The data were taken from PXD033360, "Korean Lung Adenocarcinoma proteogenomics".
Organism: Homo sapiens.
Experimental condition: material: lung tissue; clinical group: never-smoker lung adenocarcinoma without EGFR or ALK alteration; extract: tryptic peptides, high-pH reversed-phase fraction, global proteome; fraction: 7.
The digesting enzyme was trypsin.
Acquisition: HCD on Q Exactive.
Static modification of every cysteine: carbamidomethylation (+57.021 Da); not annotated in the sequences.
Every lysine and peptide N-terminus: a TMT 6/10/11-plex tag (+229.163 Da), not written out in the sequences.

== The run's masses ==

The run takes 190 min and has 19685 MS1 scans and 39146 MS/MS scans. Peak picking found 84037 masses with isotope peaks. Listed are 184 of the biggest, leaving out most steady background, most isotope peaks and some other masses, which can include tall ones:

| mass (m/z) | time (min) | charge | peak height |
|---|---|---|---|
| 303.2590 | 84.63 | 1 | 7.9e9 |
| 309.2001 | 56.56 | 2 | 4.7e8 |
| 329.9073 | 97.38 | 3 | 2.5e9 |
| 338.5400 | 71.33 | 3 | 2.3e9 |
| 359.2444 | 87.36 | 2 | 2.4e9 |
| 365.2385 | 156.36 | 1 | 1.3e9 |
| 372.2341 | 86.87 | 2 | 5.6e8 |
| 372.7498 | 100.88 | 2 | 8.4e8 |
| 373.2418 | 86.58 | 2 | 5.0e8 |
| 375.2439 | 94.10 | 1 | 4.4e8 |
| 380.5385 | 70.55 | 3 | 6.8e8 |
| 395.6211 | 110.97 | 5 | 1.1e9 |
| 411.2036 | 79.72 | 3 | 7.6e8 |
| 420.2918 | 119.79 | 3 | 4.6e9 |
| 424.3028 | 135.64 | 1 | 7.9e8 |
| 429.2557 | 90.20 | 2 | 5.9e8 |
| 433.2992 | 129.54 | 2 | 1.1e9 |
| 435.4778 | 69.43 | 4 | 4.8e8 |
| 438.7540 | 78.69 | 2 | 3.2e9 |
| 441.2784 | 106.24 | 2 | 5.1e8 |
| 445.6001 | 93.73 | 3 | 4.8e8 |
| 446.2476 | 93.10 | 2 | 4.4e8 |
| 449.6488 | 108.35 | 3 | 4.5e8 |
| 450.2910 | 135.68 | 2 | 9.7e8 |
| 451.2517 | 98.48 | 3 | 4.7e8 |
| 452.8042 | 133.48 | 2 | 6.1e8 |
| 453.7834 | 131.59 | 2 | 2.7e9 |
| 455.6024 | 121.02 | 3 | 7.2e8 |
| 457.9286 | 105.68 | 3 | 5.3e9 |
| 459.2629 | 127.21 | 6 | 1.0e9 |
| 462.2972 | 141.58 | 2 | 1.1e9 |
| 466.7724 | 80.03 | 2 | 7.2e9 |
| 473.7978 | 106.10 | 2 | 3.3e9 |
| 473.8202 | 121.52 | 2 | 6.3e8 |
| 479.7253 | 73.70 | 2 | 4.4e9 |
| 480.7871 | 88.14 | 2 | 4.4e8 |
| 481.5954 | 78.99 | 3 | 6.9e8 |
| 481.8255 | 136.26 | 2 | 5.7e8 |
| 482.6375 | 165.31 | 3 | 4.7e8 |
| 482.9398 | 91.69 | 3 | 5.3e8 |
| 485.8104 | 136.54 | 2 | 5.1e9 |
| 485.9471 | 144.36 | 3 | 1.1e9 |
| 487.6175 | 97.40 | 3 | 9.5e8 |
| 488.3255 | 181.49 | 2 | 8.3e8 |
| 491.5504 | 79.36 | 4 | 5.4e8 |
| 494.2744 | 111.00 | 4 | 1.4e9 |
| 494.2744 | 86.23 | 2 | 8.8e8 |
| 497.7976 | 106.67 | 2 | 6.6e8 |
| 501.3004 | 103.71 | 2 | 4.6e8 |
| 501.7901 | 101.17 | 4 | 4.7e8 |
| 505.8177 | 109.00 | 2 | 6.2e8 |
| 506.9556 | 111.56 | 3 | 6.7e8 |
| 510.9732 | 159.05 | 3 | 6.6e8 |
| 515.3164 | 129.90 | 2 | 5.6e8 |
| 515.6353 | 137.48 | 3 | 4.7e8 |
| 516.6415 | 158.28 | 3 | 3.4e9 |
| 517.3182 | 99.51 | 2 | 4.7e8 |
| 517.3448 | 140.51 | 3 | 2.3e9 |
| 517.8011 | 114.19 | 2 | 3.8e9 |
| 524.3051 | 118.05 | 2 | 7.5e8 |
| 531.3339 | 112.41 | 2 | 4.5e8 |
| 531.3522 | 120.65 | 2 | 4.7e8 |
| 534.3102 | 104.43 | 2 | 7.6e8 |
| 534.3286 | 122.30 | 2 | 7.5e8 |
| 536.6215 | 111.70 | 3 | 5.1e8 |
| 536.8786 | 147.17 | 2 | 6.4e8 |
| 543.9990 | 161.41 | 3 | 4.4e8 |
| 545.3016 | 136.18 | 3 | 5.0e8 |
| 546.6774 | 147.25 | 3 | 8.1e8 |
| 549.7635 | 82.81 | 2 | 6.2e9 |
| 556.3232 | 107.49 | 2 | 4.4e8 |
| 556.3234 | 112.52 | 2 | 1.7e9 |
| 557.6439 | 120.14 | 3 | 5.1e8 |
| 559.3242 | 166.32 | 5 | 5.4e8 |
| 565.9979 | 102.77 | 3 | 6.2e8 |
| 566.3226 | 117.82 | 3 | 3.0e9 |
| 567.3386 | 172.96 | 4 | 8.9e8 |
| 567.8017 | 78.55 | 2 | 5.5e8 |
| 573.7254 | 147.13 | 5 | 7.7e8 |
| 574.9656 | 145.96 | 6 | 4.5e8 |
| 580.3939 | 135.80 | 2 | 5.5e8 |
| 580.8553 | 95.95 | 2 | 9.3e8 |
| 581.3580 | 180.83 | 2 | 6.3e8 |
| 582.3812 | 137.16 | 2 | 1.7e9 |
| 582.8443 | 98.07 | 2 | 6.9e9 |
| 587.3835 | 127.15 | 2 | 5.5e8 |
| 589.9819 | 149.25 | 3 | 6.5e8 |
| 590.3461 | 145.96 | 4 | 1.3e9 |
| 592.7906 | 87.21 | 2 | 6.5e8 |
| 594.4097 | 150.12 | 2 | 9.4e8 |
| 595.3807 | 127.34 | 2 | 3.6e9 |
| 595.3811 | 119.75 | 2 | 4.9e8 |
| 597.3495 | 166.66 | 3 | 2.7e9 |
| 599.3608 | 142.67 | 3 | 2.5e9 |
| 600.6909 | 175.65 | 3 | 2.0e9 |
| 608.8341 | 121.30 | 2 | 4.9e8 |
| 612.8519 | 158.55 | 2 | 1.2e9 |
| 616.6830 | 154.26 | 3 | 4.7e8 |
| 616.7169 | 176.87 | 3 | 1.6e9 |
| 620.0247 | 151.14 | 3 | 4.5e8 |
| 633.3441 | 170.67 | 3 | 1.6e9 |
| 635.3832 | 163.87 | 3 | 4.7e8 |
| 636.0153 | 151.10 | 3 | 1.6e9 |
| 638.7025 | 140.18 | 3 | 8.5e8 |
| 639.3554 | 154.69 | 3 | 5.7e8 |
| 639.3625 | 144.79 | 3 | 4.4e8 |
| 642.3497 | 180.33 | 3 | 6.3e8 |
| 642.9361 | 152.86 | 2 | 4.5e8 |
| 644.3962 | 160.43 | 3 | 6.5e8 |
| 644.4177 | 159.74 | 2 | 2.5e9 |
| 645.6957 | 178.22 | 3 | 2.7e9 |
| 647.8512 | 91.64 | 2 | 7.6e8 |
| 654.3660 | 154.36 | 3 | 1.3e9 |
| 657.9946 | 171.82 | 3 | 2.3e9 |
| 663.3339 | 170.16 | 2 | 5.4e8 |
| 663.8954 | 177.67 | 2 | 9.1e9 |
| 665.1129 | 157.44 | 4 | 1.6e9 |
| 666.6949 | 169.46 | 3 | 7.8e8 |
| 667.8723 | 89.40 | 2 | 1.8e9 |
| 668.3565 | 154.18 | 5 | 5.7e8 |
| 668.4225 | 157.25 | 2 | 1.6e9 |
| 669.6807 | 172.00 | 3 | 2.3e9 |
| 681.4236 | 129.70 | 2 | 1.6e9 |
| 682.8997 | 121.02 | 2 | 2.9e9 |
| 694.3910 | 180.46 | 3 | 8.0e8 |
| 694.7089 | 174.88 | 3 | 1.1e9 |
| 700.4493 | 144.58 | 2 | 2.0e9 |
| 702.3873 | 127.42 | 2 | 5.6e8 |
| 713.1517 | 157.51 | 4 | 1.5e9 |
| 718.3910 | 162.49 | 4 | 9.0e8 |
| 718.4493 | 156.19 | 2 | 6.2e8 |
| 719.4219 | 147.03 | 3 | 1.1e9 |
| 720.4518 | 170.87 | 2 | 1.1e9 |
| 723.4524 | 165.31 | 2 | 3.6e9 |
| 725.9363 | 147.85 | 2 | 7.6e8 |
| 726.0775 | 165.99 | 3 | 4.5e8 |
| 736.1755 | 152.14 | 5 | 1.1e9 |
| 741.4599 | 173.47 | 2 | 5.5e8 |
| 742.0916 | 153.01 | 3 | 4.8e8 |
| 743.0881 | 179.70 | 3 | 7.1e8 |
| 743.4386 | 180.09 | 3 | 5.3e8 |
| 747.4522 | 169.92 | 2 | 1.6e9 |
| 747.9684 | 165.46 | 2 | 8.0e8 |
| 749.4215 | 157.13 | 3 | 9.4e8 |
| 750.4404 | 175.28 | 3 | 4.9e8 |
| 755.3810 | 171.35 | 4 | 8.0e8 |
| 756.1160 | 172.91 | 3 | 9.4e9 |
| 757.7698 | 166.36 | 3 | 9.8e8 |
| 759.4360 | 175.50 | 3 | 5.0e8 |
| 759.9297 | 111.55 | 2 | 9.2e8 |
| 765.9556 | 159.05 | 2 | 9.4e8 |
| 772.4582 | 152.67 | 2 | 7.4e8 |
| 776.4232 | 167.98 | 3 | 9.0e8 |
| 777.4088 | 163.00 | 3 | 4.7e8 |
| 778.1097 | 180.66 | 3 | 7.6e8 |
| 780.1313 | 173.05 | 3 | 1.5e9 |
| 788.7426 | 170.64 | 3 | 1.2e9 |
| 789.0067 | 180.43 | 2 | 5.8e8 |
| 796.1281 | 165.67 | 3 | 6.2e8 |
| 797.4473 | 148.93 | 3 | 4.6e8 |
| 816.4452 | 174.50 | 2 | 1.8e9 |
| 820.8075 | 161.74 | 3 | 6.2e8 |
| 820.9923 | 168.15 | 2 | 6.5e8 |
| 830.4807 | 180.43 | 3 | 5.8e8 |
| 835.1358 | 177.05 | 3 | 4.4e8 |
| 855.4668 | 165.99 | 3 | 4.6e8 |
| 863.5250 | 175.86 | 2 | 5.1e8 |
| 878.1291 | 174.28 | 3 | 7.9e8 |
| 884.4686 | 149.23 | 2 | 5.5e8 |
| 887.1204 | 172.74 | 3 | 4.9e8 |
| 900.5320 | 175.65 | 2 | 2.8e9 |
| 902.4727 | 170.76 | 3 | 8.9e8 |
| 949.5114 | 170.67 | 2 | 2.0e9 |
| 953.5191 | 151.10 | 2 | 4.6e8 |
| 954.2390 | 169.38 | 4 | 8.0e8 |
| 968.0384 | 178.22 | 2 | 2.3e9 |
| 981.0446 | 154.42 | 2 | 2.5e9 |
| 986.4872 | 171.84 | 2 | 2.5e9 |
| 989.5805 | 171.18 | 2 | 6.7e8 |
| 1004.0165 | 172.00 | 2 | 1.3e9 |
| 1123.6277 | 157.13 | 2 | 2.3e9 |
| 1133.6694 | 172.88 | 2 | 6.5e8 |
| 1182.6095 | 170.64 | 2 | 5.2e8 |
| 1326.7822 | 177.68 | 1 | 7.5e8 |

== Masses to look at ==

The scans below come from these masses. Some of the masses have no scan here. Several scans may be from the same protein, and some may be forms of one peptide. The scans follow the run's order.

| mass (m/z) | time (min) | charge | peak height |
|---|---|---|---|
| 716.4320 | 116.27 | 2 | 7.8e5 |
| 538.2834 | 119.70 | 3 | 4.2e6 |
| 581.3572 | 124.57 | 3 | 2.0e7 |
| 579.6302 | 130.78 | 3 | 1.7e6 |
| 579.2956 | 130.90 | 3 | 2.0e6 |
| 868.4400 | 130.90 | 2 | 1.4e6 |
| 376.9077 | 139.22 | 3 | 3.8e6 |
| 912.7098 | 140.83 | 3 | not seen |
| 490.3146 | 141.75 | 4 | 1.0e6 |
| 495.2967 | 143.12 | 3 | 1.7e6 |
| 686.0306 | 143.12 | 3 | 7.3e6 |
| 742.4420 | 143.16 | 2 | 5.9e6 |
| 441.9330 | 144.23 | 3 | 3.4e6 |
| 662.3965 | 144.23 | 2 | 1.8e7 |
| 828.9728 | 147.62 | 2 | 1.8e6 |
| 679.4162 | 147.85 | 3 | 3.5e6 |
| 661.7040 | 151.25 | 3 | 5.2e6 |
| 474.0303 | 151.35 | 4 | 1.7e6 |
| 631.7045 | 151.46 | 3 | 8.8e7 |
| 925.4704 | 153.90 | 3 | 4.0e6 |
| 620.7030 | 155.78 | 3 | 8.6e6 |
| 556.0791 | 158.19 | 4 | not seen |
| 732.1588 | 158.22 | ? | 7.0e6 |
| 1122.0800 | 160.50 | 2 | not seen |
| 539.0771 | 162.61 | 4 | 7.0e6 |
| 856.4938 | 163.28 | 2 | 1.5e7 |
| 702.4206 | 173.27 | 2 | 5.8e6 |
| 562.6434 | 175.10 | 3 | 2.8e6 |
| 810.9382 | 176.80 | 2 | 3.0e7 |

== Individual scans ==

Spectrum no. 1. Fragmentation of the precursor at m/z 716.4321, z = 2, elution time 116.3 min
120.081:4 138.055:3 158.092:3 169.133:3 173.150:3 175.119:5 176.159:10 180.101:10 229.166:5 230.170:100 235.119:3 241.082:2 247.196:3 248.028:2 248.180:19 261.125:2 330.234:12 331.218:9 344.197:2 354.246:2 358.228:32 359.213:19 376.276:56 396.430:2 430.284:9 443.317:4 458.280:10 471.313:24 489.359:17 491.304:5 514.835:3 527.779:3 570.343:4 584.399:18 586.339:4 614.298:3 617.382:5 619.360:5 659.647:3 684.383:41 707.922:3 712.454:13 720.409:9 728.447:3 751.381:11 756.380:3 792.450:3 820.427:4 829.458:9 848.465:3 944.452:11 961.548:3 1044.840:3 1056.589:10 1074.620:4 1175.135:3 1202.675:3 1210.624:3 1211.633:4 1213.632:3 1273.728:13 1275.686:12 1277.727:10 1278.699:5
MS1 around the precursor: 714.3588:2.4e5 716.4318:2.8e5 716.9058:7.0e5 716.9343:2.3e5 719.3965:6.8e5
Assigned peaks:
- y1 +K, 376.276
- y2 +D, 491.304
- y3 +Q, 619.360
- y4 +T, 720.409
- y5 +Q, 848.465
- y6 +L, 961.548
- b1 +Q, 358.228
- b2 +L, 471.313
- b3 +L, 584.399
- b4 +Q, 712.454
- b7 +TQD, 1056.589
- a1, 330.234
- a2, 443.317
- prec-NH3^2, 707.922
- cleaved tag, 230.170
Ranked matches: {"QLLQTQDK": 0.99}

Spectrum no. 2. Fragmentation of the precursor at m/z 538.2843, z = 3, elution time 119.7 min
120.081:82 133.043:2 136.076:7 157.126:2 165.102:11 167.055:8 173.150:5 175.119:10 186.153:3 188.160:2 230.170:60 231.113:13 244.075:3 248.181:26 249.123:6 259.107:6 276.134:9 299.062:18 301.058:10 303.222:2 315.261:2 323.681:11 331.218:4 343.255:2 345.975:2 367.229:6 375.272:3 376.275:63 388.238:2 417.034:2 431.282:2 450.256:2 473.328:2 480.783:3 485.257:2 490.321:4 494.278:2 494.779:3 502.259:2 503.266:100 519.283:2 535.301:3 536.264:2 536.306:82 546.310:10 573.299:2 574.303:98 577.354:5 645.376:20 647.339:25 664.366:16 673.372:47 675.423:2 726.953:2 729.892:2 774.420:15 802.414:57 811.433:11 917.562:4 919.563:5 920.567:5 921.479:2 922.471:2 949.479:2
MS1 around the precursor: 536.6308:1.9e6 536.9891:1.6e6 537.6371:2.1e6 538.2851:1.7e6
Assigned peaks:
- y1 +K, 376.275
- y2 +C, 536.306
- y3 +Q, 664.366
- y4 +F, 811.433
- b1 +T, 331.218
- b2 +G, 388.238
- b3 +D, 503.266
- b4 +A, 574.303
- b5 +V, 673.372
- b6 +E, 802.414
- b7 +F, 949.479
- y2-NH3, 519.283
- y3-NH3, 647.339
- y5-H2O, 922.471
- b3-H2O, 485.257
- a1, 303.222
- a4, 546.310
- a5, 645.376
- a6, 774.420
- FQ internal, 276.134
- imm F, 120.081
- imm C(cam), 133.043
- cleaved tag, 230.170
Ranked matches: {"TGDAVEFQCK": 0.99}

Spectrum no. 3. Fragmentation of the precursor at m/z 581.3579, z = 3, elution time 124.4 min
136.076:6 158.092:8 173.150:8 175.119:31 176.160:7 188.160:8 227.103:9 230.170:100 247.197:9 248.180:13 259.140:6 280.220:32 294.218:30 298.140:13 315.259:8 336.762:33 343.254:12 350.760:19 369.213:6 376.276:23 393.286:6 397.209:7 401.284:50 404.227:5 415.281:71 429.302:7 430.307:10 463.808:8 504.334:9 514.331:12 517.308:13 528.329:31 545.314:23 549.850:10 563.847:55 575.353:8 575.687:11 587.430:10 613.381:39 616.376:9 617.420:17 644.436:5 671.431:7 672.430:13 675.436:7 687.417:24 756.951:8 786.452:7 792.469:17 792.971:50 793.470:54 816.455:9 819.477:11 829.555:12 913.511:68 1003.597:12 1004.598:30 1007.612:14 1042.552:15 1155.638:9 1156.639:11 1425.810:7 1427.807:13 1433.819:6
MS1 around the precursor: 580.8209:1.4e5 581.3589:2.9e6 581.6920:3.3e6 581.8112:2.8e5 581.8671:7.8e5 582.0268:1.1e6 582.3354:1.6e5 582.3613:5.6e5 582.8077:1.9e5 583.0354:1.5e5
Assigned peaks:
- y1 +R, 175.119
- y3 +QT, 404.227
- y4 +L, 517.308
- y5 +V, 616.376
- y6 +A, 687.417
- y7 +E, 816.455
- y8 +P, 913.511
- y9 +E, 1042.552
- y10 +I, 1155.638
- b1 +K, 587.430
- b1^2, 294.218
- b2^2 +I, 350.760
- b3 +E, 829.555
- b3^2, 415.281
- b4^2 +P, 463.808
- b5^2 +E, 528.329
- b6^2 +A, 563.847
- b7^2 +V, 613.381
- y1-NH3, 158.092
- y2-NH3, 259.140
- prec-H2O^3, 575.353
- prec-NH3^3, 575.687
- EP internal, 227.103
- PEA internal, 298.140
- PEAV internal, 397.209
- cleaved tag, 230.170
- y10 M+1, 1156.639
Ranked matches: {"KIEPEAVLQTR": 0.99}

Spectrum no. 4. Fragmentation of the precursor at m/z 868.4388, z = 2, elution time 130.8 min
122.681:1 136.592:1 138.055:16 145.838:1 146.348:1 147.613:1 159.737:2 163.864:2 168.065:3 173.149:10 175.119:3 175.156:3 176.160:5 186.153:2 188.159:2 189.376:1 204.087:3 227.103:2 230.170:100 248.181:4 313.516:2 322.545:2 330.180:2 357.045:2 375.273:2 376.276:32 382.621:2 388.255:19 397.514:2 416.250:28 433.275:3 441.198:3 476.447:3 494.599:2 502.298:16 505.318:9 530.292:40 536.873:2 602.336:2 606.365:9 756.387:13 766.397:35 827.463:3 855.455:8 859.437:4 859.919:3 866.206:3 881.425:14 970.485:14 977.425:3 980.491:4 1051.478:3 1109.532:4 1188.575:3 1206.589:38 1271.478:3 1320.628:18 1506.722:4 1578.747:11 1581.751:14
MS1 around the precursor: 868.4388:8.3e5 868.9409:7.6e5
Assigned peaks:
- y1 +K, 376.276
- y2 +E, 505.318
- y3 +T, 606.365
- y4 +C, 766.397
- y5 +D, 881.425
- y6 +V, 980.491
- y7 +E, 1109.532
- y8 +P, 1206.589
- y9 +N, 1320.628
- b1 +W, 416.250
- b2 +N, 530.292
- b4 +PE, 756.387
- b5 +V, 855.455
- b6 +D, 970.485
- y8-H2O, 1188.575
- a1, 388.255
- a2, 502.298
- a5, 827.463
- prec-H2O^2, 859.437
- prec-NH3^2, 859.919
- PE internal, 227.103
- PEVD internal, 441.198
- cleaved tag, 230.170
Ranked matches: {"WNPEVDCTEK": 0.99}

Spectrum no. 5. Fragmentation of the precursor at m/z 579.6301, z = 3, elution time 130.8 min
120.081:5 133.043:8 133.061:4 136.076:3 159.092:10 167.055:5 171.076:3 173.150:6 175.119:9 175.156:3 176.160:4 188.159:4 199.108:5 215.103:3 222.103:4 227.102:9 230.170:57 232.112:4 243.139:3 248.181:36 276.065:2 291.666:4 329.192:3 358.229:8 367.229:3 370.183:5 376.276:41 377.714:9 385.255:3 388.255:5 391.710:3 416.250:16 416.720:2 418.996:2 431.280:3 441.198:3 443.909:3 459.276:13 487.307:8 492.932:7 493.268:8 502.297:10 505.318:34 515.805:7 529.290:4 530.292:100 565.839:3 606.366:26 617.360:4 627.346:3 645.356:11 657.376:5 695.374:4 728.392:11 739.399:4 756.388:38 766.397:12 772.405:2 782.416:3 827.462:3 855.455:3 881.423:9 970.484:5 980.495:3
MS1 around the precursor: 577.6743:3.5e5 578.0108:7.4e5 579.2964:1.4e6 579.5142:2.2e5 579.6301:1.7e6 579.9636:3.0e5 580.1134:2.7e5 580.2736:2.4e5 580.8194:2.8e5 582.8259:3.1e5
Assigned peaks:
- y1 +K, 376.276
- y2 +E, 505.318
- y3 +T, 606.366
- y4 +C, 766.397
- y5 +D, 881.423
- y6 +V, 980.495
- b1 +W, 416.250
- b2 +N, 530.292
- b3 +P, 627.346
- b4 +E, 756.388
- b5 +V, 855.455
- b6 +D, 970.484
- y2-H2O, 487.307
- a1, 388.255
- a2, 502.297
- a4, 728.392
- a5, 827.462
- PE-CO internal, 199.108
- VD internal, 215.103
- PE internal, 227.102
- DC internal, 276.065
- PEVD internal, 441.198
- imm C(cam), 133.043
- imm W, 159.092
- cleaved tag, 230.170
Ranked matches: {"WNPEVDCTEK selected as M+1": 0.99}

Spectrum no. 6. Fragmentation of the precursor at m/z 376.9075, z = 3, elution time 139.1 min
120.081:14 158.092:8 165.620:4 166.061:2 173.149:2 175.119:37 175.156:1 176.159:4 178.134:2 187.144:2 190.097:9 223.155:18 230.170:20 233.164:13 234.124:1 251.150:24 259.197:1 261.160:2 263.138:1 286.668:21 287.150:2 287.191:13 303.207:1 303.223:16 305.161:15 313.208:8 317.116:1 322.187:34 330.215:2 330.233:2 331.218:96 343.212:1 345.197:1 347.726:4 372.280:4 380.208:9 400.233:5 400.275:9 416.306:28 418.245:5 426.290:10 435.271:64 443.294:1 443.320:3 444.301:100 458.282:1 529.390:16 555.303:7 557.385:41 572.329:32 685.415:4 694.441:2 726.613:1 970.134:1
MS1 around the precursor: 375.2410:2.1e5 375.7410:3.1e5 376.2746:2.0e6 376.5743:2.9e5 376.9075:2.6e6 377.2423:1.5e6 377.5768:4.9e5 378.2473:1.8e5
Assigned peaks:
- y1 +R, 175.119
- y2 +F, 322.187
- y3 +L, 435.271
- y4 +H, 572.329
- y4^2, 286.668
- y5 +I, 685.415
- y5^2, 343.212
- b1 +T, 331.218
- b2 +L, 444.301
- b3 +I, 557.385
- b4 +H, 694.441
- b4^2, 347.726
- y1-NH3, 158.092
- y2-NH3, 305.161
- y3-NH3, 418.245
- y4-NH3, 555.303
- b2-H2O, 426.290
- a1, 303.223
- a2, 416.306
- a3, 529.390
- IH-CO internal, 223.155
- LF-CO internal, 233.164
- IH internal, 251.150
- LF internal, 261.160
- imm F, 120.081
- cleaved tag, 230.170
Ranked matches: {"TLIHLFR": 0.99}

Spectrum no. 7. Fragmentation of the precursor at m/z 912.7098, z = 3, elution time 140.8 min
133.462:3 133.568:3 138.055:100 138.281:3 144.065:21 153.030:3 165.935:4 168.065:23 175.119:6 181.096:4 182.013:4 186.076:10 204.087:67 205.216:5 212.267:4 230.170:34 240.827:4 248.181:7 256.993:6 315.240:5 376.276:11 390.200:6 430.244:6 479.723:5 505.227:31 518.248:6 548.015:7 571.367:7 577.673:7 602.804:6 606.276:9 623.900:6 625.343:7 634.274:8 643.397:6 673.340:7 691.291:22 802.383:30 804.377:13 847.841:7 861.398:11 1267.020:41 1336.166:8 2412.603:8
Assigned peaks:
- y1 +R, 175.119
- y4 +TGP, 430.244
- y6 +GW, 673.340
- y7 +E, 802.383
- b1 +C, 390.200
- b2 +D, 505.227
- b3 +E, 634.274
- b4 +G, 691.291
- b5 +L, 804.377
- b6 +G, 861.398
- a3, 606.276
- HexNAc fragment oxonium, 138.055
- HexNAc fragment oxonium, 144.065
- HexNAc-2H2O oxonium, 168.065
- HexNAc-H2O oxonium, 186.076
- HexNAc oxonium, 204.087
- Y0^2, 1267.020
- cleaved tag, 230.170
Ranked matches: {"CDEGLGGSGSCFCDEGWTGPR + O-linked sugar of composition HexNAc1 (+203.079 Da) (site open)": 0.90}

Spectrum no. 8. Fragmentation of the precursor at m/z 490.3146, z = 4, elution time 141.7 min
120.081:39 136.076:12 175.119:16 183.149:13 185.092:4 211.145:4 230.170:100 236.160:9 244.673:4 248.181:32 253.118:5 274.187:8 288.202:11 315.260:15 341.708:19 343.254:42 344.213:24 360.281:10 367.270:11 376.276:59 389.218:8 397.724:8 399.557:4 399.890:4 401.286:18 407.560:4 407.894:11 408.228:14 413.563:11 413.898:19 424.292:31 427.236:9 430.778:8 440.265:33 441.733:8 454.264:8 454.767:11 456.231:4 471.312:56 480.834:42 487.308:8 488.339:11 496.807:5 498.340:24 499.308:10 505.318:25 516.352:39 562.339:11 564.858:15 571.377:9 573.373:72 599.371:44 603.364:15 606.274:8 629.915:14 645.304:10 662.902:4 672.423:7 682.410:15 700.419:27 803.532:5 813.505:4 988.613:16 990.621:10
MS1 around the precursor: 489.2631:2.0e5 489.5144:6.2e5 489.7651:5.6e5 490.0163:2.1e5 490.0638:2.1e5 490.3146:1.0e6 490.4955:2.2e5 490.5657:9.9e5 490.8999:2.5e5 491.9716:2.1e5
Assigned peaks:
- y1 +K, 376.276
- y2^2 +K, 367.270
- y3^2 +N, 424.292
- y4^2 +L, 480.834
- y5^2 +A, 516.352
- y6^2 +N, 573.373
- y7^2 +L, 629.915
- b1 +L, 343.254
- b2 +Q, 471.312
- b3 +Q, 599.371
- b4 +T, 700.419
- b5 +L, 813.505
- y6-NH3^2, 564.858
- b4-H2O, 682.410
- a1, 315.260
- a3, 571.377
- a4, 672.423
- cleaved tag, 230.170
Ranked matches: {"LQQTLNALNKK": 0.99}

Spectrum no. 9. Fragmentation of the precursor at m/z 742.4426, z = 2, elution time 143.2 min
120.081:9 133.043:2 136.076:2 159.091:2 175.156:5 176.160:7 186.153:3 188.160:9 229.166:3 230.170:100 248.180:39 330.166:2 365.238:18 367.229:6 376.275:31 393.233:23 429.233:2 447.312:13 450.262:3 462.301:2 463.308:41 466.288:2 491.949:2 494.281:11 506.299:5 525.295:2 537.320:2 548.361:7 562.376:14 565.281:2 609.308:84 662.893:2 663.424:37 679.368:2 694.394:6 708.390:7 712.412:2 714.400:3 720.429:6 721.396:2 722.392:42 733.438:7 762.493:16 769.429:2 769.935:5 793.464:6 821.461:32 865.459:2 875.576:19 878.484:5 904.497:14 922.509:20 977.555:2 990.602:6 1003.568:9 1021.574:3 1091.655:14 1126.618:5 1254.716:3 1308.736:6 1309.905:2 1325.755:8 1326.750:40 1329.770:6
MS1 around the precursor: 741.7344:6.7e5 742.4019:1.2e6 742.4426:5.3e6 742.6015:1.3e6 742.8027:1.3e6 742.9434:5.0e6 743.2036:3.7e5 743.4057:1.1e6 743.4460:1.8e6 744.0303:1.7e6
Assigned peaks:
- y1 +K, 376.275
- y2 +S, 463.308
- y3 +V, 562.376
- y4 +T, 663.424
- y5 +V, 762.493
- y6 +L, 875.576
- y7 +D, 990.602
- y8 +T, 1091.655
- b1 +Y, 393.233
- b2 +T, 494.281
- b3 +D, 609.308
- b4 +L, 722.392
- b5 +V, 821.461
- b6 +T, 922.509
- b7 +V, 1021.574
- y8-H2O^2, 537.320
- b6-H2O, 904.497
- b7-H2O, 1003.568
- a1, 365.238
- a2, 466.288
- a4, 694.394
- a5, 793.464
- prec-H2O^2, 733.438
- TDL internal, 330.166
- TDLV internal, 429.233
- imm Y, 136.076
- cleaved tag, 230.170
Ranked matches: {"YTDLVTVSK": 0.99}

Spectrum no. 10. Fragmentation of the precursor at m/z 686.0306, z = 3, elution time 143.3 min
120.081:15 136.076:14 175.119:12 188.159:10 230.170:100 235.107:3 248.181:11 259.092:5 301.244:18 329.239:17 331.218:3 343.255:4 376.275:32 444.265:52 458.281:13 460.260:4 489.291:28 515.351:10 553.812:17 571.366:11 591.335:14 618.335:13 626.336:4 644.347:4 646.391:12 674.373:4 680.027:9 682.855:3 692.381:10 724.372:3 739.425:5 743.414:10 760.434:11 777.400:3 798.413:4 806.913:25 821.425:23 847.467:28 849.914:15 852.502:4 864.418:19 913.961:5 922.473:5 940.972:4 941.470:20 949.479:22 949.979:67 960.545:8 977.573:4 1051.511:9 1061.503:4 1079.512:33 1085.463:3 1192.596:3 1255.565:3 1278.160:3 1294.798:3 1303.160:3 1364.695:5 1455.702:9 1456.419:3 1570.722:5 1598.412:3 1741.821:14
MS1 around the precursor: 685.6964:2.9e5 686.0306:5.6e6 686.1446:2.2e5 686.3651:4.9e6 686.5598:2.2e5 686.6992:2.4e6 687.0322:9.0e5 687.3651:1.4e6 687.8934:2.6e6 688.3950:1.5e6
Assigned peaks:
- y1 +K, 376.275
- y6, 977.573
- y6^2, 489.291
- y7^2 +E, 553.812
- y8^2 +E, 618.335
- y9 +E, 1364.695
- y9^2, 682.855
- y11^2 +FT, 806.913
- y12^2 +D, 864.418
- b1 +V, 329.239
- b2 +D, 444.265
- b3 +F, 591.335
- b4 +T, 692.381
- b5 +E, 821.425
- b7 +EE, 1079.512
- b8 +I, 1192.596
- y2-NH3, 515.351
- y3-NH3, 646.391
- y4-NH3, 760.434
- y5-NH3, 847.467
- y6-NH3, 960.545
- y10-H2O^2, 724.372
- b4-H2O, 674.373
- b7-H2O, 1061.503
- a1, 301.244
- a7, 1051.511
- prec-H2O^3, 680.027
- EE internal, 259.092
- imm F, 120.081
- cleaved tag, 230.170
Ranked matches: {"VDFTEEEISNMRK": 0.99}

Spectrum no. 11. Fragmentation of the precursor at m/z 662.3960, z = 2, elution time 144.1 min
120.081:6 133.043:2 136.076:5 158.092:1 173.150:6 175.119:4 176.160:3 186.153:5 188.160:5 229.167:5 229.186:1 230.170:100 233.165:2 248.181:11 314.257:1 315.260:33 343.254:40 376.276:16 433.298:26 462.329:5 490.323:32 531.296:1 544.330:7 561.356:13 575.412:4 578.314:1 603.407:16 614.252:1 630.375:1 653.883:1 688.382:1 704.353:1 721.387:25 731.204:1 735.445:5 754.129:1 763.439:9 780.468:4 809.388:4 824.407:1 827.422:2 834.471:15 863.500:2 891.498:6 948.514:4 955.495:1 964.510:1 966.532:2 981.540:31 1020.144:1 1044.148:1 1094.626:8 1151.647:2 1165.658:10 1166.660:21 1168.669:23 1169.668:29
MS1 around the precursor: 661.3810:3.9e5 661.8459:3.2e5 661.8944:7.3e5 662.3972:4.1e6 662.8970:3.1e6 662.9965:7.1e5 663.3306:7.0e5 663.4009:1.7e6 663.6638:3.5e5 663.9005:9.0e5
Assigned peaks:
- y1 +K, 376.276
- y2 +G, 433.298
- y3 +Q, 561.356
- y4 +C, 721.387
- y5 +L, 834.471
- y6 +F, 981.540
- b1 +I, 343.254
- b2 +F, 490.323
- b3 +L, 603.407
- b4 +C, 763.439
- b5 +Q, 891.498
- b6 +G, 948.514
- y3-NH3, 544.330
- y4-NH3, 704.353
- y6-NH3, 964.510
- a1, 315.260
- a2, 462.329
- a3, 575.412
- a4, 735.445
- a5, 863.500
- prec-NH3^2, 653.883
- imm F, 120.081
- imm C(cam), 133.043
- cleaved tag, 230.170
Ranked matches: {"IFLCQGK": 0.99}

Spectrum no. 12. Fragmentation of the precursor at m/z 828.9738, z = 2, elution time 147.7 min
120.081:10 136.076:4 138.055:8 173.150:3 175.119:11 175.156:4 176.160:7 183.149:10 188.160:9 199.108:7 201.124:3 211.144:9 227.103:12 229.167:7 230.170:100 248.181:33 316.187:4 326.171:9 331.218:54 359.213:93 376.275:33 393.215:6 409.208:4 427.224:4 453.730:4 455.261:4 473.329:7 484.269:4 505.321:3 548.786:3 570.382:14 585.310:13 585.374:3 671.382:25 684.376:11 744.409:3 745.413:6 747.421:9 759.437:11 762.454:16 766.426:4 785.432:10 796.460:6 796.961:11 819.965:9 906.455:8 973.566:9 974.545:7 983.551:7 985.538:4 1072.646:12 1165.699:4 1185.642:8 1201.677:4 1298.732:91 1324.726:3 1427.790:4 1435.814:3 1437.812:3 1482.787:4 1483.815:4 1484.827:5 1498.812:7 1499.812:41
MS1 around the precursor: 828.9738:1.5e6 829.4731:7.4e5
Assigned peaks:
- y3 +PIS, 316.187
- y5 +IR, 585.374
- y7 +SS, 759.437
- y9 +TI, 973.566
- y10 +V, 1072.646
- y11 +E, 1201.677
- y12 +P, 1298.732
- b1 +E, 359.213
- b3 +PE, 585.310
- b4 +V, 684.376
- b5 +T, 785.432
- b7 +IS, 985.538
- b9 +SI, 1185.642
- b10^2 +R, 671.382
- y2-H2O, 201.124
- y4-NH3, 455.261
- b10-NH3, 1324.726
- a1, 331.218
- prec-H2O^2, 819.965
- PI-CO internal, 183.149
- PE-CO internal, 199.108
- PI internal, 211.144
- PE internal, 227.103
- PEV internal, 326.171
- cleaved tag, 230.170
Ranked matches: {"EPEVTISSIRPIS": 0.99}

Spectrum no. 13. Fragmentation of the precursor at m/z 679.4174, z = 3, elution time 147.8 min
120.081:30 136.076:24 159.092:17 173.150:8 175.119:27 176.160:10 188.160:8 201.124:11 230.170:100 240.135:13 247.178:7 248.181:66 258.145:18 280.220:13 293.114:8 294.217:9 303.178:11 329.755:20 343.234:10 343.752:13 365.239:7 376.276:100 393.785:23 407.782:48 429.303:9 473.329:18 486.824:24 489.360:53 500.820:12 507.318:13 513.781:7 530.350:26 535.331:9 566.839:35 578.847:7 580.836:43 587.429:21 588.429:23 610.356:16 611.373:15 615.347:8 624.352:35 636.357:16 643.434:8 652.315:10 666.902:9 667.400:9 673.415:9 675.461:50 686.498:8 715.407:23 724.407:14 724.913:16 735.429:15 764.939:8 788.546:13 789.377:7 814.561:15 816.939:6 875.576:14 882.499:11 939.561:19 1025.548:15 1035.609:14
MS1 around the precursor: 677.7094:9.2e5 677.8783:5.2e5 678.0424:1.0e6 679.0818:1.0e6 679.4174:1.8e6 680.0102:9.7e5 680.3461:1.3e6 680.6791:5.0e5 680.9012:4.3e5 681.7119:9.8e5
Assigned peaks:
- y1 +K, 376.276
- y2 +I, 489.360
- y3 +V, 588.429
- y4 +S, 675.461
- y5 +L, 788.546
- y6 +S, 875.576
- y7 +C, 1035.609
- y10^2 +VQW, 724.913
- b1 +K, 587.429
- b1^2, 294.217
- b2 +V, 686.498
- b2^2, 343.752
- b3 +Q, 814.561
- b3^2, 407.782
- b4^2 +W, 500.820
- b5^2 +C, 580.836
- b6^2 +S, 624.352
- b8^2 +LS, 724.407
- b6-H2O^2, 615.347
- b8-H2O^2, 715.407
- b9-H2O^2, 764.939
- SL internal, 201.124
- imm W, 159.092
- cleaved tag, 230.170
Ranked matches: {"KVQWCSLSVIK selected as M+1": 0.99}

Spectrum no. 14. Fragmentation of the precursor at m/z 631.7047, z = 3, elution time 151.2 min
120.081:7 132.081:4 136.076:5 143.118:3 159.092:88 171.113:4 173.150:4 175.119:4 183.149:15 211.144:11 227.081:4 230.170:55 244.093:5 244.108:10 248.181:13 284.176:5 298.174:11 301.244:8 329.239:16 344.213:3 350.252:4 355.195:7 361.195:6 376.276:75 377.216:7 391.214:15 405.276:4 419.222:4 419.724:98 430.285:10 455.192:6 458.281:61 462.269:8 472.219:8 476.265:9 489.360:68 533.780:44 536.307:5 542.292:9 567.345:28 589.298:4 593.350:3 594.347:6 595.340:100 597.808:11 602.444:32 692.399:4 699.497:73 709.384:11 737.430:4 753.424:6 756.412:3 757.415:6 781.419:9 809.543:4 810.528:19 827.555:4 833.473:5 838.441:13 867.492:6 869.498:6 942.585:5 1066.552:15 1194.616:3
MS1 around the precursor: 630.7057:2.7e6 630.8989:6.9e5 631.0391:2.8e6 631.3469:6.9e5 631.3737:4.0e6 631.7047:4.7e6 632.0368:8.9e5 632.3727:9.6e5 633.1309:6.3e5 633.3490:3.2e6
Assigned peaks:
- y1 +K, 376.276
- y2 +L, 489.360
- y3 +L, 602.444
- y4 +P, 699.497
- y4^2, 350.252
- y5 +Q, 827.555
- y6 +D, 942.585
- b1 +V, 329.239
- b2 +E, 458.281
- b3 +H, 595.340
- b3^2, 298.174
- b4 +W, 781.419
- b4^2, 391.214
- b5 +G, 838.441
- b5^2, 419.724
- b6^2 +L, 476.265
- b7 +D, 1066.552
- b7^2, 533.780
- b8 +Q, 1194.616
- b8^2, 597.808
- y5-NH3, 810.528
- b8-NH3^2, 589.298
- a1, 301.244
- a2, 430.285
- a3, 567.345
- a4, 753.424
- GL-CO internal, 143.118
- GL internal, 171.113
- PL-CO internal, 183.149
- PL internal, 211.144
- DQ internal, 244.093
- WG internal, 244.108
- WGLD internal, 472.219
- imm W, 159.092
- cleaved tag, 230.170
Ranked matches: {"VEHWGLDQPLLK": 0.99}

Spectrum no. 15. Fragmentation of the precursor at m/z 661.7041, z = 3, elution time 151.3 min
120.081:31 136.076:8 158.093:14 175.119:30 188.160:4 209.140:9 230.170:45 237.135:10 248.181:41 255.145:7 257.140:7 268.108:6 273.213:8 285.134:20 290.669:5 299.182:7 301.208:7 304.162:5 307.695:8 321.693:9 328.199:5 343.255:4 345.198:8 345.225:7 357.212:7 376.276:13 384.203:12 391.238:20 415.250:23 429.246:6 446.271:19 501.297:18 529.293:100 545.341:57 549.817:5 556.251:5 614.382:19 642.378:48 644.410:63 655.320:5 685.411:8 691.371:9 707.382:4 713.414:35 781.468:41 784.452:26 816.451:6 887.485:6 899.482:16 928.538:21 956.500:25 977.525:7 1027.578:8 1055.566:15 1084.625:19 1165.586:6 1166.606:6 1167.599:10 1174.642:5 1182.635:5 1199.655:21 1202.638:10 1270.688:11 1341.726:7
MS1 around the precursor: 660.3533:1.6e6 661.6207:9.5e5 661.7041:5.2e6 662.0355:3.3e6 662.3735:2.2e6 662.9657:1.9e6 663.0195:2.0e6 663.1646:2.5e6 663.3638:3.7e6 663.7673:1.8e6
Assigned peaks:
- y1 +R, 175.119
- y3 +GL, 345.225
- y4 +T, 446.271
- y5 +V, 545.341
- y6 +V, 644.410
- y7 +H, 781.468
- y7^2, 391.238
- y8 +F, 928.538
- y10 +GV, 1084.625
- y11 +N(+0.98), 1199.655
- y12 +A, 1270.688
- y13 +A, 1341.726
- b1 +A, 301.208
- b2 +N, 415.250
- b3 +N, 529.293
- b4 +I, 642.378
- b5 +A, 713.414
- b6 +A, 784.452
- b7 +N(+0.98), 899.482
- b8 +G, 956.500
- b9 +V, 1055.566
- b10 +F, 1202.638
- y1-NH3, 158.093
- y3-NH3, 328.199
- y4-NH3, 429.246
- y11-NH3, 1182.635
- a1, 273.213
- a3, 501.297
- a4, 614.382
- a9, 1027.578
- a10, 1174.642
- HV-CO internal, 209.140
- HV internal, 237.135
- FH-CO internal, 257.140
- FH internal, 285.134
- VVTG internal, 357.212
- VFH internal, 384.203
- imm F, 120.081
- cleaved tag, 230.170
Ranked matches: {"ANNIAAN(+0.98)GVFHVVTGLR": 0.99}

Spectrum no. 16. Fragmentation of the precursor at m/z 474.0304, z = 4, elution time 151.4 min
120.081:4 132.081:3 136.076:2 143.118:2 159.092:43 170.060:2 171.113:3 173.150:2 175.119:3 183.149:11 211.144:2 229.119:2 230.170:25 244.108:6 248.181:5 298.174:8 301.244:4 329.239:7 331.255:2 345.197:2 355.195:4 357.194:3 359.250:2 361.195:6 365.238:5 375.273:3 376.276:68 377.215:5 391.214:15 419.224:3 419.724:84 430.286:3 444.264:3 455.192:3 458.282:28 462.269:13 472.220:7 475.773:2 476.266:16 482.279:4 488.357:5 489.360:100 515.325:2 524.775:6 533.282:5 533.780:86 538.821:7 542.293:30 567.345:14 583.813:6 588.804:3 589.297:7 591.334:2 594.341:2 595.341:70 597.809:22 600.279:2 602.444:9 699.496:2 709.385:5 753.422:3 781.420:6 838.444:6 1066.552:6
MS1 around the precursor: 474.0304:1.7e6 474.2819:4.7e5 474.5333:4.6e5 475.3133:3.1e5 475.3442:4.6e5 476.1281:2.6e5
Same neutral mass as scan 14, in a different charge state and at about the same time. Shared peaks include that scan's b6^2, b7, b7^2, b8^2, y1, y2, y3 and y4.
Assigned peaks:
- y1 +K, 376.276
- y2 +L, 489.360
- y3 +L, 602.444
- y4 +P, 699.496
- b1 +V, 329.239
- b2 +E, 458.282
- b3 +H, 595.341
- b3^2, 298.174
- b4 +W, 781.420
- b4^2, 391.214
- b5 +G, 838.444
- b5^2, 419.724
- b6^2 +L, 476.266
- b7 +D, 1066.552
- b7^2, 533.780
- b8^2 +Q, 597.809
- y1-NH3, 359.250
- b7-H2O^2, 524.775
- b8-H2O^2, 588.804
- b8-NH3^2, 589.297
- a1, 301.244
- a2, 430.286
- a3, 567.345
- a4, 753.422
- GL-CO internal, 143.118
- GL internal, 171.113
- PL-CO internal, 183.149
- PL internal, 211.144
- LD internal, 229.119
- WG internal, 244.108
- WGL internal, 357.194
- WGLD internal, 472.220
- imm W, 159.092
- cleaved tag, 230.170
Ranked matches: {"VEHWGLDQPLLK": 0.99}

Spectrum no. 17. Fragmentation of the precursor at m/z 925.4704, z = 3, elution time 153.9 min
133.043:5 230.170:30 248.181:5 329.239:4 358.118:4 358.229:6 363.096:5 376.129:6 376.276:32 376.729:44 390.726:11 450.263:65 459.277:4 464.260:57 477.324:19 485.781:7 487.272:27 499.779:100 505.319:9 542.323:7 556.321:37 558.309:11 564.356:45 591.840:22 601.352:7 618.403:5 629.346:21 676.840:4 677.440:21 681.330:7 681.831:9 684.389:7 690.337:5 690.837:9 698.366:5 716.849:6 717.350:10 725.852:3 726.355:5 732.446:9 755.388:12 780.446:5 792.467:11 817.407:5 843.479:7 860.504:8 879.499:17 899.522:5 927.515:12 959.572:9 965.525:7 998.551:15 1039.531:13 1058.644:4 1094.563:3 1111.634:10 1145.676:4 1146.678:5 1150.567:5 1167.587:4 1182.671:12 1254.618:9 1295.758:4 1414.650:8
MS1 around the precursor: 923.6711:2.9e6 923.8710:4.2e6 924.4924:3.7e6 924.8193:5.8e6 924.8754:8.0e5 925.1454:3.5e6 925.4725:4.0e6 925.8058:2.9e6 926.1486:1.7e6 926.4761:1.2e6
Assigned peaks:
- y1 +K, 376.276
- y2 +T, 477.324
- y3 +S, 564.356
- y4 +I, 677.440
- y5 +D, 792.467
- y6 +S, 879.499
- y7 +C, 1039.531
- y8 +Q, 1167.587
- y9 +S, 1254.618
- y10 +C, 1414.650
- b1 +Q, 358.229
- b2 +E, 487.272
- y8-NH3, 1150.567
- b5-CH4SO, 780.446
- b6-CH4SO, 927.515
- b7-CH4SO, 998.551
- b8-CH4SO, 1111.634
- b9-CH4SO, 1182.671
- b10-CH4SO, 1295.758
- a2, 459.277
- CSQ-H2O internal, 358.118
- CSD internal, 363.096
- CSQ internal, 376.129
- imm C(cam), 133.043
- cleaved tag, 230.170
Ranked matches: {"QEPM(+15.99)LFALAICSQCSDISTK selected as M+1": 0.95, "QEP(+15.99)MLFALAICSQCSDISTK selected as M+1": 0.05}

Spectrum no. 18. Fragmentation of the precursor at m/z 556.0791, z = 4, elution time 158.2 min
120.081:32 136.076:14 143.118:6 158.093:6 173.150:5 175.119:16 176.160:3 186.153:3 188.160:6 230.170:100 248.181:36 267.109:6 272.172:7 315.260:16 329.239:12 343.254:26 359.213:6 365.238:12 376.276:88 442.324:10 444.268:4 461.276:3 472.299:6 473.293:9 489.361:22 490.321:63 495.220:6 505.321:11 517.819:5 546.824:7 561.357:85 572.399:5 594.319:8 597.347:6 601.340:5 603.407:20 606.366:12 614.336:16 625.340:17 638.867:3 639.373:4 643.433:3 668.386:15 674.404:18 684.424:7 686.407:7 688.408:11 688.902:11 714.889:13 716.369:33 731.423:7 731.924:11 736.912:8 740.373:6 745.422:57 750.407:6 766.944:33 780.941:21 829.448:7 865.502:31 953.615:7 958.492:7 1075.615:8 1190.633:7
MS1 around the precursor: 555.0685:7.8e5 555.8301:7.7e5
Assigned peaks:
- y1 +K, 376.276
- y3 +AN, 561.357
- b1 +I, 343.254
- b2 +F, 490.321
- b3 +I, 603.407
- b5 +FD, 865.502
- b7^2 +AR, 546.824
- b9^2 +PS, 638.867
- b11^2 +VN, 745.422
- b12^2 +A, 780.941
- y2-NH3, 473.293
- b7-NH3, 1075.615
- b11-NH3^2, 736.912
- a1, 315.260
- imm F, 120.081
- cleaved tag, 230.170
- b9^2 M+1, 639.373
Ranked matches: {"IFIFDARPSVNAVANK selected as M+1": 0.99}

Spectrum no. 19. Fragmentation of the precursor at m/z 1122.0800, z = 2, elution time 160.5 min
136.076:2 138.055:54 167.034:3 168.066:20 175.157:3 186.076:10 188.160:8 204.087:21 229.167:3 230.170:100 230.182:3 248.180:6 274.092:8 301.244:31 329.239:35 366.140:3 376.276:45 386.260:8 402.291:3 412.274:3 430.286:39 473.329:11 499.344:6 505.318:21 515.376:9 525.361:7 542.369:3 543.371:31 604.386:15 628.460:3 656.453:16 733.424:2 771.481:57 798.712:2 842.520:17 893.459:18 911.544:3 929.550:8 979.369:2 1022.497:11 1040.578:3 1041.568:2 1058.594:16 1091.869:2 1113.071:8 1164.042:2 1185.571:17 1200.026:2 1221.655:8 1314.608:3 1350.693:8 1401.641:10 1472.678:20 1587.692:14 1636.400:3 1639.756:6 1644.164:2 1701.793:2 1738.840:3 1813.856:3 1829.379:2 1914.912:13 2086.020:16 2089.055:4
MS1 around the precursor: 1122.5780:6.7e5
Assigned peaks:
- y1 +K, 376.276
- y2 +E, 505.318
- y3 +V, 604.386
- y4 +E, 733.424
- y5 +C, 893.459
- y6 +E, 1022.497
- y7 +Y, 1185.571
- y8 +E, 1314.608
- y9 +S, 1401.641
- y10 +A, 1472.678
- y11 +D, 1587.692
- y13 +LL, 1813.856
- y14 +T, 1914.912
- b1 +V, 329.239
- b2 +T, 430.286
- b3 +L, 543.371
- b4 +L, 656.453
- b5 +D, 771.481
- b6 +A, 842.520
- b7 +S, 929.550
- b8 +E, 1058.594
- b9 +Y, 1221.655
- b10 +E, 1350.693
- b13 +CEV, 1738.840
- b2-H2O, 412.274
- b3-H2O, 525.361
- b7-H2O, 911.544
- b8-H2O, 1040.578
- a1, 301.244
- a2, 402.291
- a3, 515.376
- a4, 628.460
- prec-H2O^2, 1113.071
- imm Y, 136.076
- cleaved tag, 230.170
Ranked matches: {"VTLLDASEYECEVEK": 0.99}

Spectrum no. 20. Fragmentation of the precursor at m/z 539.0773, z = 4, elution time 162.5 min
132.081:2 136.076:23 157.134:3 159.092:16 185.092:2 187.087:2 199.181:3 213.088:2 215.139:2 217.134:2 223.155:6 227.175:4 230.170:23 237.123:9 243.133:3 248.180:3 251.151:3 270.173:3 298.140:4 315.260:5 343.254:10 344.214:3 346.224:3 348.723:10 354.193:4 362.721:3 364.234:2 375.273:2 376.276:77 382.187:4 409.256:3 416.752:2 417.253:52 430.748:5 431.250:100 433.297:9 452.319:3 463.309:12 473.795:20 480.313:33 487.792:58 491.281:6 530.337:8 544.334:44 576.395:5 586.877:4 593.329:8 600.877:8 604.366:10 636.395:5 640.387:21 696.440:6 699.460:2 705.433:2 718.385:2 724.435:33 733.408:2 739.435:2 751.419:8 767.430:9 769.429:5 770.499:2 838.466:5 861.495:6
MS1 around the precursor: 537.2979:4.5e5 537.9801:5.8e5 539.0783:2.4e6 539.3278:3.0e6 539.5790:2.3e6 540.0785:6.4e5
Assigned peaks:
- y1 +K, 376.276
- y2^2 +Y, 270.173
- y3 +T, 640.387
- y4 +E, 769.429
- b1 +I, 343.254
- b2 +H, 480.313
- b4 +PF, 724.435
- b4^2, 362.721
- b5 +H, 861.495
- b5^2, 431.250
- b6^2 +I, 487.792
- b7^2 +L, 544.334
- b8^2 +I, 600.877
- b9^2 +A, 636.395
- y4-H2O, 751.419
- a1, 315.260
- a2, 452.319
- a4, 696.440
- IL-CO internal, 199.181
- LE-CO internal, 215.139
- HI-CO internal, 223.155
- IL internal, 227.175
- LE internal, 243.133
- HI internal, 251.151
- HIL internal, 364.234
- HPF internal, 382.187
- imm Y, 136.076
- cleaved tag, 230.170
Ranked matches: {"IHPFHILIALETYK": 0.99}

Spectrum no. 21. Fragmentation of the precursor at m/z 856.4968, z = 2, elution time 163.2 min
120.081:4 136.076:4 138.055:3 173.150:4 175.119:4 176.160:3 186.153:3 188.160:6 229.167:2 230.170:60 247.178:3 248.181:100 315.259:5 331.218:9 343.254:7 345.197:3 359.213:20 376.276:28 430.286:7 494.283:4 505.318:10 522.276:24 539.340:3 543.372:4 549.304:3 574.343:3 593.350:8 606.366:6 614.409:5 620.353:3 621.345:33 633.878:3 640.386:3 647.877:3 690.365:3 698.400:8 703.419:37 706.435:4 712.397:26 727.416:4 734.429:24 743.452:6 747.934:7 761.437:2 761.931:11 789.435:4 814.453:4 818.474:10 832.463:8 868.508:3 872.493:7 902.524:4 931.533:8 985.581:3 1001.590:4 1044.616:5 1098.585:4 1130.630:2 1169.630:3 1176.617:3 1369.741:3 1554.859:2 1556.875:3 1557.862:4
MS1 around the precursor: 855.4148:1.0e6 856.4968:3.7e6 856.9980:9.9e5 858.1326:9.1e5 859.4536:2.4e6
Assigned peaks:
- y1 +K, 376.276
- y2 +Y, 539.340
- y3 +T, 640.386
- y4 +S, 727.416
- y7 +EEL, 1098.585
- y8 +A, 1169.630
- y10 +SL, 1369.741
- b1 +L, 343.254
- b2 +S, 430.286
- b3 +L, 543.372
- b4 +A, 614.409
- b5 +E, 743.452
- b6 +E, 872.493
- b7 +L, 985.581
- a1, 315.259
- imm Y, 136.076
- cleaved tag, 230.170
Ranked matches: {"LSLAEELSTYK": 0.99}

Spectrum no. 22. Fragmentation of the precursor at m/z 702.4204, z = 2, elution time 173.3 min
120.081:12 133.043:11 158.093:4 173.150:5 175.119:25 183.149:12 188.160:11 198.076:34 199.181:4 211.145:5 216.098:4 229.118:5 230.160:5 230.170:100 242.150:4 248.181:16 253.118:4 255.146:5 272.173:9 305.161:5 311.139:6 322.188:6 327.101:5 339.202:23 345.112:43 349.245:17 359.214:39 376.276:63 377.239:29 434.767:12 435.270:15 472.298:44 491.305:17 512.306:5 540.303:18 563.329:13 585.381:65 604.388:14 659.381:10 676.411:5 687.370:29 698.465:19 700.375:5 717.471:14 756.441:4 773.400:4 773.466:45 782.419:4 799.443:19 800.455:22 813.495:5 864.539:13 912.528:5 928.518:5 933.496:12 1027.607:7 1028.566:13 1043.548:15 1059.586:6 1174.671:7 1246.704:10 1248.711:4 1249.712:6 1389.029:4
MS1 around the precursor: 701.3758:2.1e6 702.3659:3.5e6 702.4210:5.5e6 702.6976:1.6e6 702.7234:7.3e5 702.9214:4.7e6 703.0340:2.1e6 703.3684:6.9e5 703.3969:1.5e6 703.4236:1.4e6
Assigned peaks:
- y1 +K, 376.276
- y2 +D, 491.305
- y3 +L, 604.388
- y4 +L, 717.471
- y5 +F, 864.539
- y6 +Y, 1027.607
- b1 +F, 377.239
- b2 +Y, 540.303
- b3 +F, 687.370
- b4 +L, 800.455
- b6 +LD, 1028.566
- a1, 349.245
- a2, 512.306
- a3, 659.381
- imm F, 120.081
- cleaved tag, 230.170
Ranked matches: {"FYFLLDK": 0.99}

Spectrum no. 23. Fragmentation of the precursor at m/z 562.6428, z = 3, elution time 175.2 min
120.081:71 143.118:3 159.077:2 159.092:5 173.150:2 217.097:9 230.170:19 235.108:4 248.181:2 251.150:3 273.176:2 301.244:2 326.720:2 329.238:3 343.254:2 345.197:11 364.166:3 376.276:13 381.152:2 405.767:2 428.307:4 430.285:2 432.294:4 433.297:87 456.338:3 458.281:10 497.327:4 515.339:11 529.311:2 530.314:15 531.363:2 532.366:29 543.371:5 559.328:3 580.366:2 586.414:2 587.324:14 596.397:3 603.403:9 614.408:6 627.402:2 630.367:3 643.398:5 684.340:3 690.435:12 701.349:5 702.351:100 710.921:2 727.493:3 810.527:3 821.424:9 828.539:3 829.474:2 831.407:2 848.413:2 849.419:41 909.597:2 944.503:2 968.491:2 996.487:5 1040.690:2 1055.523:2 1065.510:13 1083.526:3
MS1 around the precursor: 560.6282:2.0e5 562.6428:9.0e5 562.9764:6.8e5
Assigned peaks:
- y1 +K, 376.276
- y2 +G, 433.297
- y3 +V, 532.366
- y4 +A, 603.403
- y5 +S, 690.435
- b1 +D, 345.197
- b2 +L, 458.281
- b3 +E, 587.324
- b4 +D, 702.351
- b5 +F, 849.419
- b6 +F, 996.487
- b7 +S, 1083.526
- y3-NH3, 515.339
- b4-H2O, 684.340
- b5-H2O, 831.407
- b7-H2O, 1065.510
- a2, 430.285
- a3, 559.328
- a5, 821.424
- a6, 968.491
- a7, 1055.523
- SA internal, 159.077
- FS-H2O internal, 217.097
- FS internal, 235.108
- imm F, 120.081
- cleaved tag, 230.170
Ranked matches: {"DLEDFFSAVGK": 0.99}

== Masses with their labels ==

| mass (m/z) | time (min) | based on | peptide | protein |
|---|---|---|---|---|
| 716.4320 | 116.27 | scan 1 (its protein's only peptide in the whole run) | QLLQTQDK | PRDM2 (rests on one peptide) |
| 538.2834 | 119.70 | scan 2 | TGDAVEFQCK | CFHR5 |
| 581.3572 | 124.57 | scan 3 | KIEPEAVLQTR | EPB41L1 |
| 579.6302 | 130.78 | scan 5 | WNPEVDCTEK selected as M+1 | CFHR5 |
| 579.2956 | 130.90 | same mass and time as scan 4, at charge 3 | WNPEVDCTEK | CFHR5 |
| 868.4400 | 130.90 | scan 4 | WNPEVDCTEK | CFHR5 |
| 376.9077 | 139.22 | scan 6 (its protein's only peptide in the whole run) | TLIHLFR | SDAD1 (rests on one peptide) |
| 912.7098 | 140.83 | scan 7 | CDEGLGGSGSCFCDEGWTGPR with O-linked sugar of composition HexNAc1 (+203.079 Da); the site is not settled | STAB1 |
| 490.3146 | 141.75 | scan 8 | LQQTLNALNKK | IQGAP2 |
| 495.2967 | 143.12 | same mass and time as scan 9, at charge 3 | YTDLVTVSK | IQGAP2 |
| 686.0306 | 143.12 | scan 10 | VDFTEEEISNMRK | IQGAP2 |
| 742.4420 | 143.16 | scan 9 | YTDLVTVSK | IQGAP2 |
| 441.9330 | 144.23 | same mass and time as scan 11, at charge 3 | IFLCQGK | MCAM |
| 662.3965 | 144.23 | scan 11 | IFLCQGK | MCAM |
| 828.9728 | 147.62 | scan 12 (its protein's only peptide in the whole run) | EPEVTISSIRPIS | ARFGAP2 (rests on one peptide) |
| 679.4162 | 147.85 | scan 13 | KVQWCSLSVIK selected as M+1 | MYO6 |
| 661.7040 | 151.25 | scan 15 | ANNIAAN(+0.98)GVFHVVTGLR | STAB1 |
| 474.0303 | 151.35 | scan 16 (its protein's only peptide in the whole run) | VEHWGLDQPLLK | HLA-DPA1 (rests on one peptide) |
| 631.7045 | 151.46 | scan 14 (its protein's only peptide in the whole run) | VEHWGLDQPLLK | HLA-DPA1 (rests on one peptide) |
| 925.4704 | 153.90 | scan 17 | QEPM(+15.99)LFALAICSQCSDISTK selected as M+1 (site uncertain) | RO60 |
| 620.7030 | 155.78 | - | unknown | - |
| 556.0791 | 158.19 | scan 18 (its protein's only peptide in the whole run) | IFIFDARPSVNAVANK selected as M+1 | MTMR2 (rests on one peptide) |
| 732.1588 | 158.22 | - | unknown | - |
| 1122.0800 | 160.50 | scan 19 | VTLLDASEYECEVEK | EPB41L1 |
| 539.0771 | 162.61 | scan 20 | IHPFHILIALETYK | RO60 |
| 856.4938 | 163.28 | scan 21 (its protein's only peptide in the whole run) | LSLAEELSTYK | SYNC (rests on one peptide) |
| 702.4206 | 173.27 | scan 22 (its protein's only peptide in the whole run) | FYFLLDK | TMEM223 (rests on one peptide) |
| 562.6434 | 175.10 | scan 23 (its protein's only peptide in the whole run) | DLEDFFSAVGK | RBM23 (rests on one peptide) |
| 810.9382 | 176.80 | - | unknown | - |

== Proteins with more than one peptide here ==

- Scans 2, 4 and 5: 2 peptides of Complement factor H-related protein 5 (CFHR5, Q9BXR6). These scans cover residues 375-384 and 533-542 of its 569 residues.
- Scans 3 and 19: 2 peptides of Band 4.1-like protein 1 (EPB41L1, Q9H4G0). These scans cover residues 101-115 and 710-720 of its 881 residues.
- Scans 7 and 15: 2 peptides of Stabilin-1 (STAB1, Q9NY15). These scans cover residues 478-494 and 2029-2049 of its 2570 residues.
- Scans 8, 9 and 10: 3 peptides of Ras GTPase-activating-like protein IQGAP2 (IQGAP2, Q13576). These scans cover residues 172-184, 1197-1205 and 1421-1431 of its 1575 residues.
- Scans 17 and 20: 2 peptides of RNA-binding protein RO60 (RO60, P10155). These scans cover residues 89-108 and 319-332 of its 538 residues.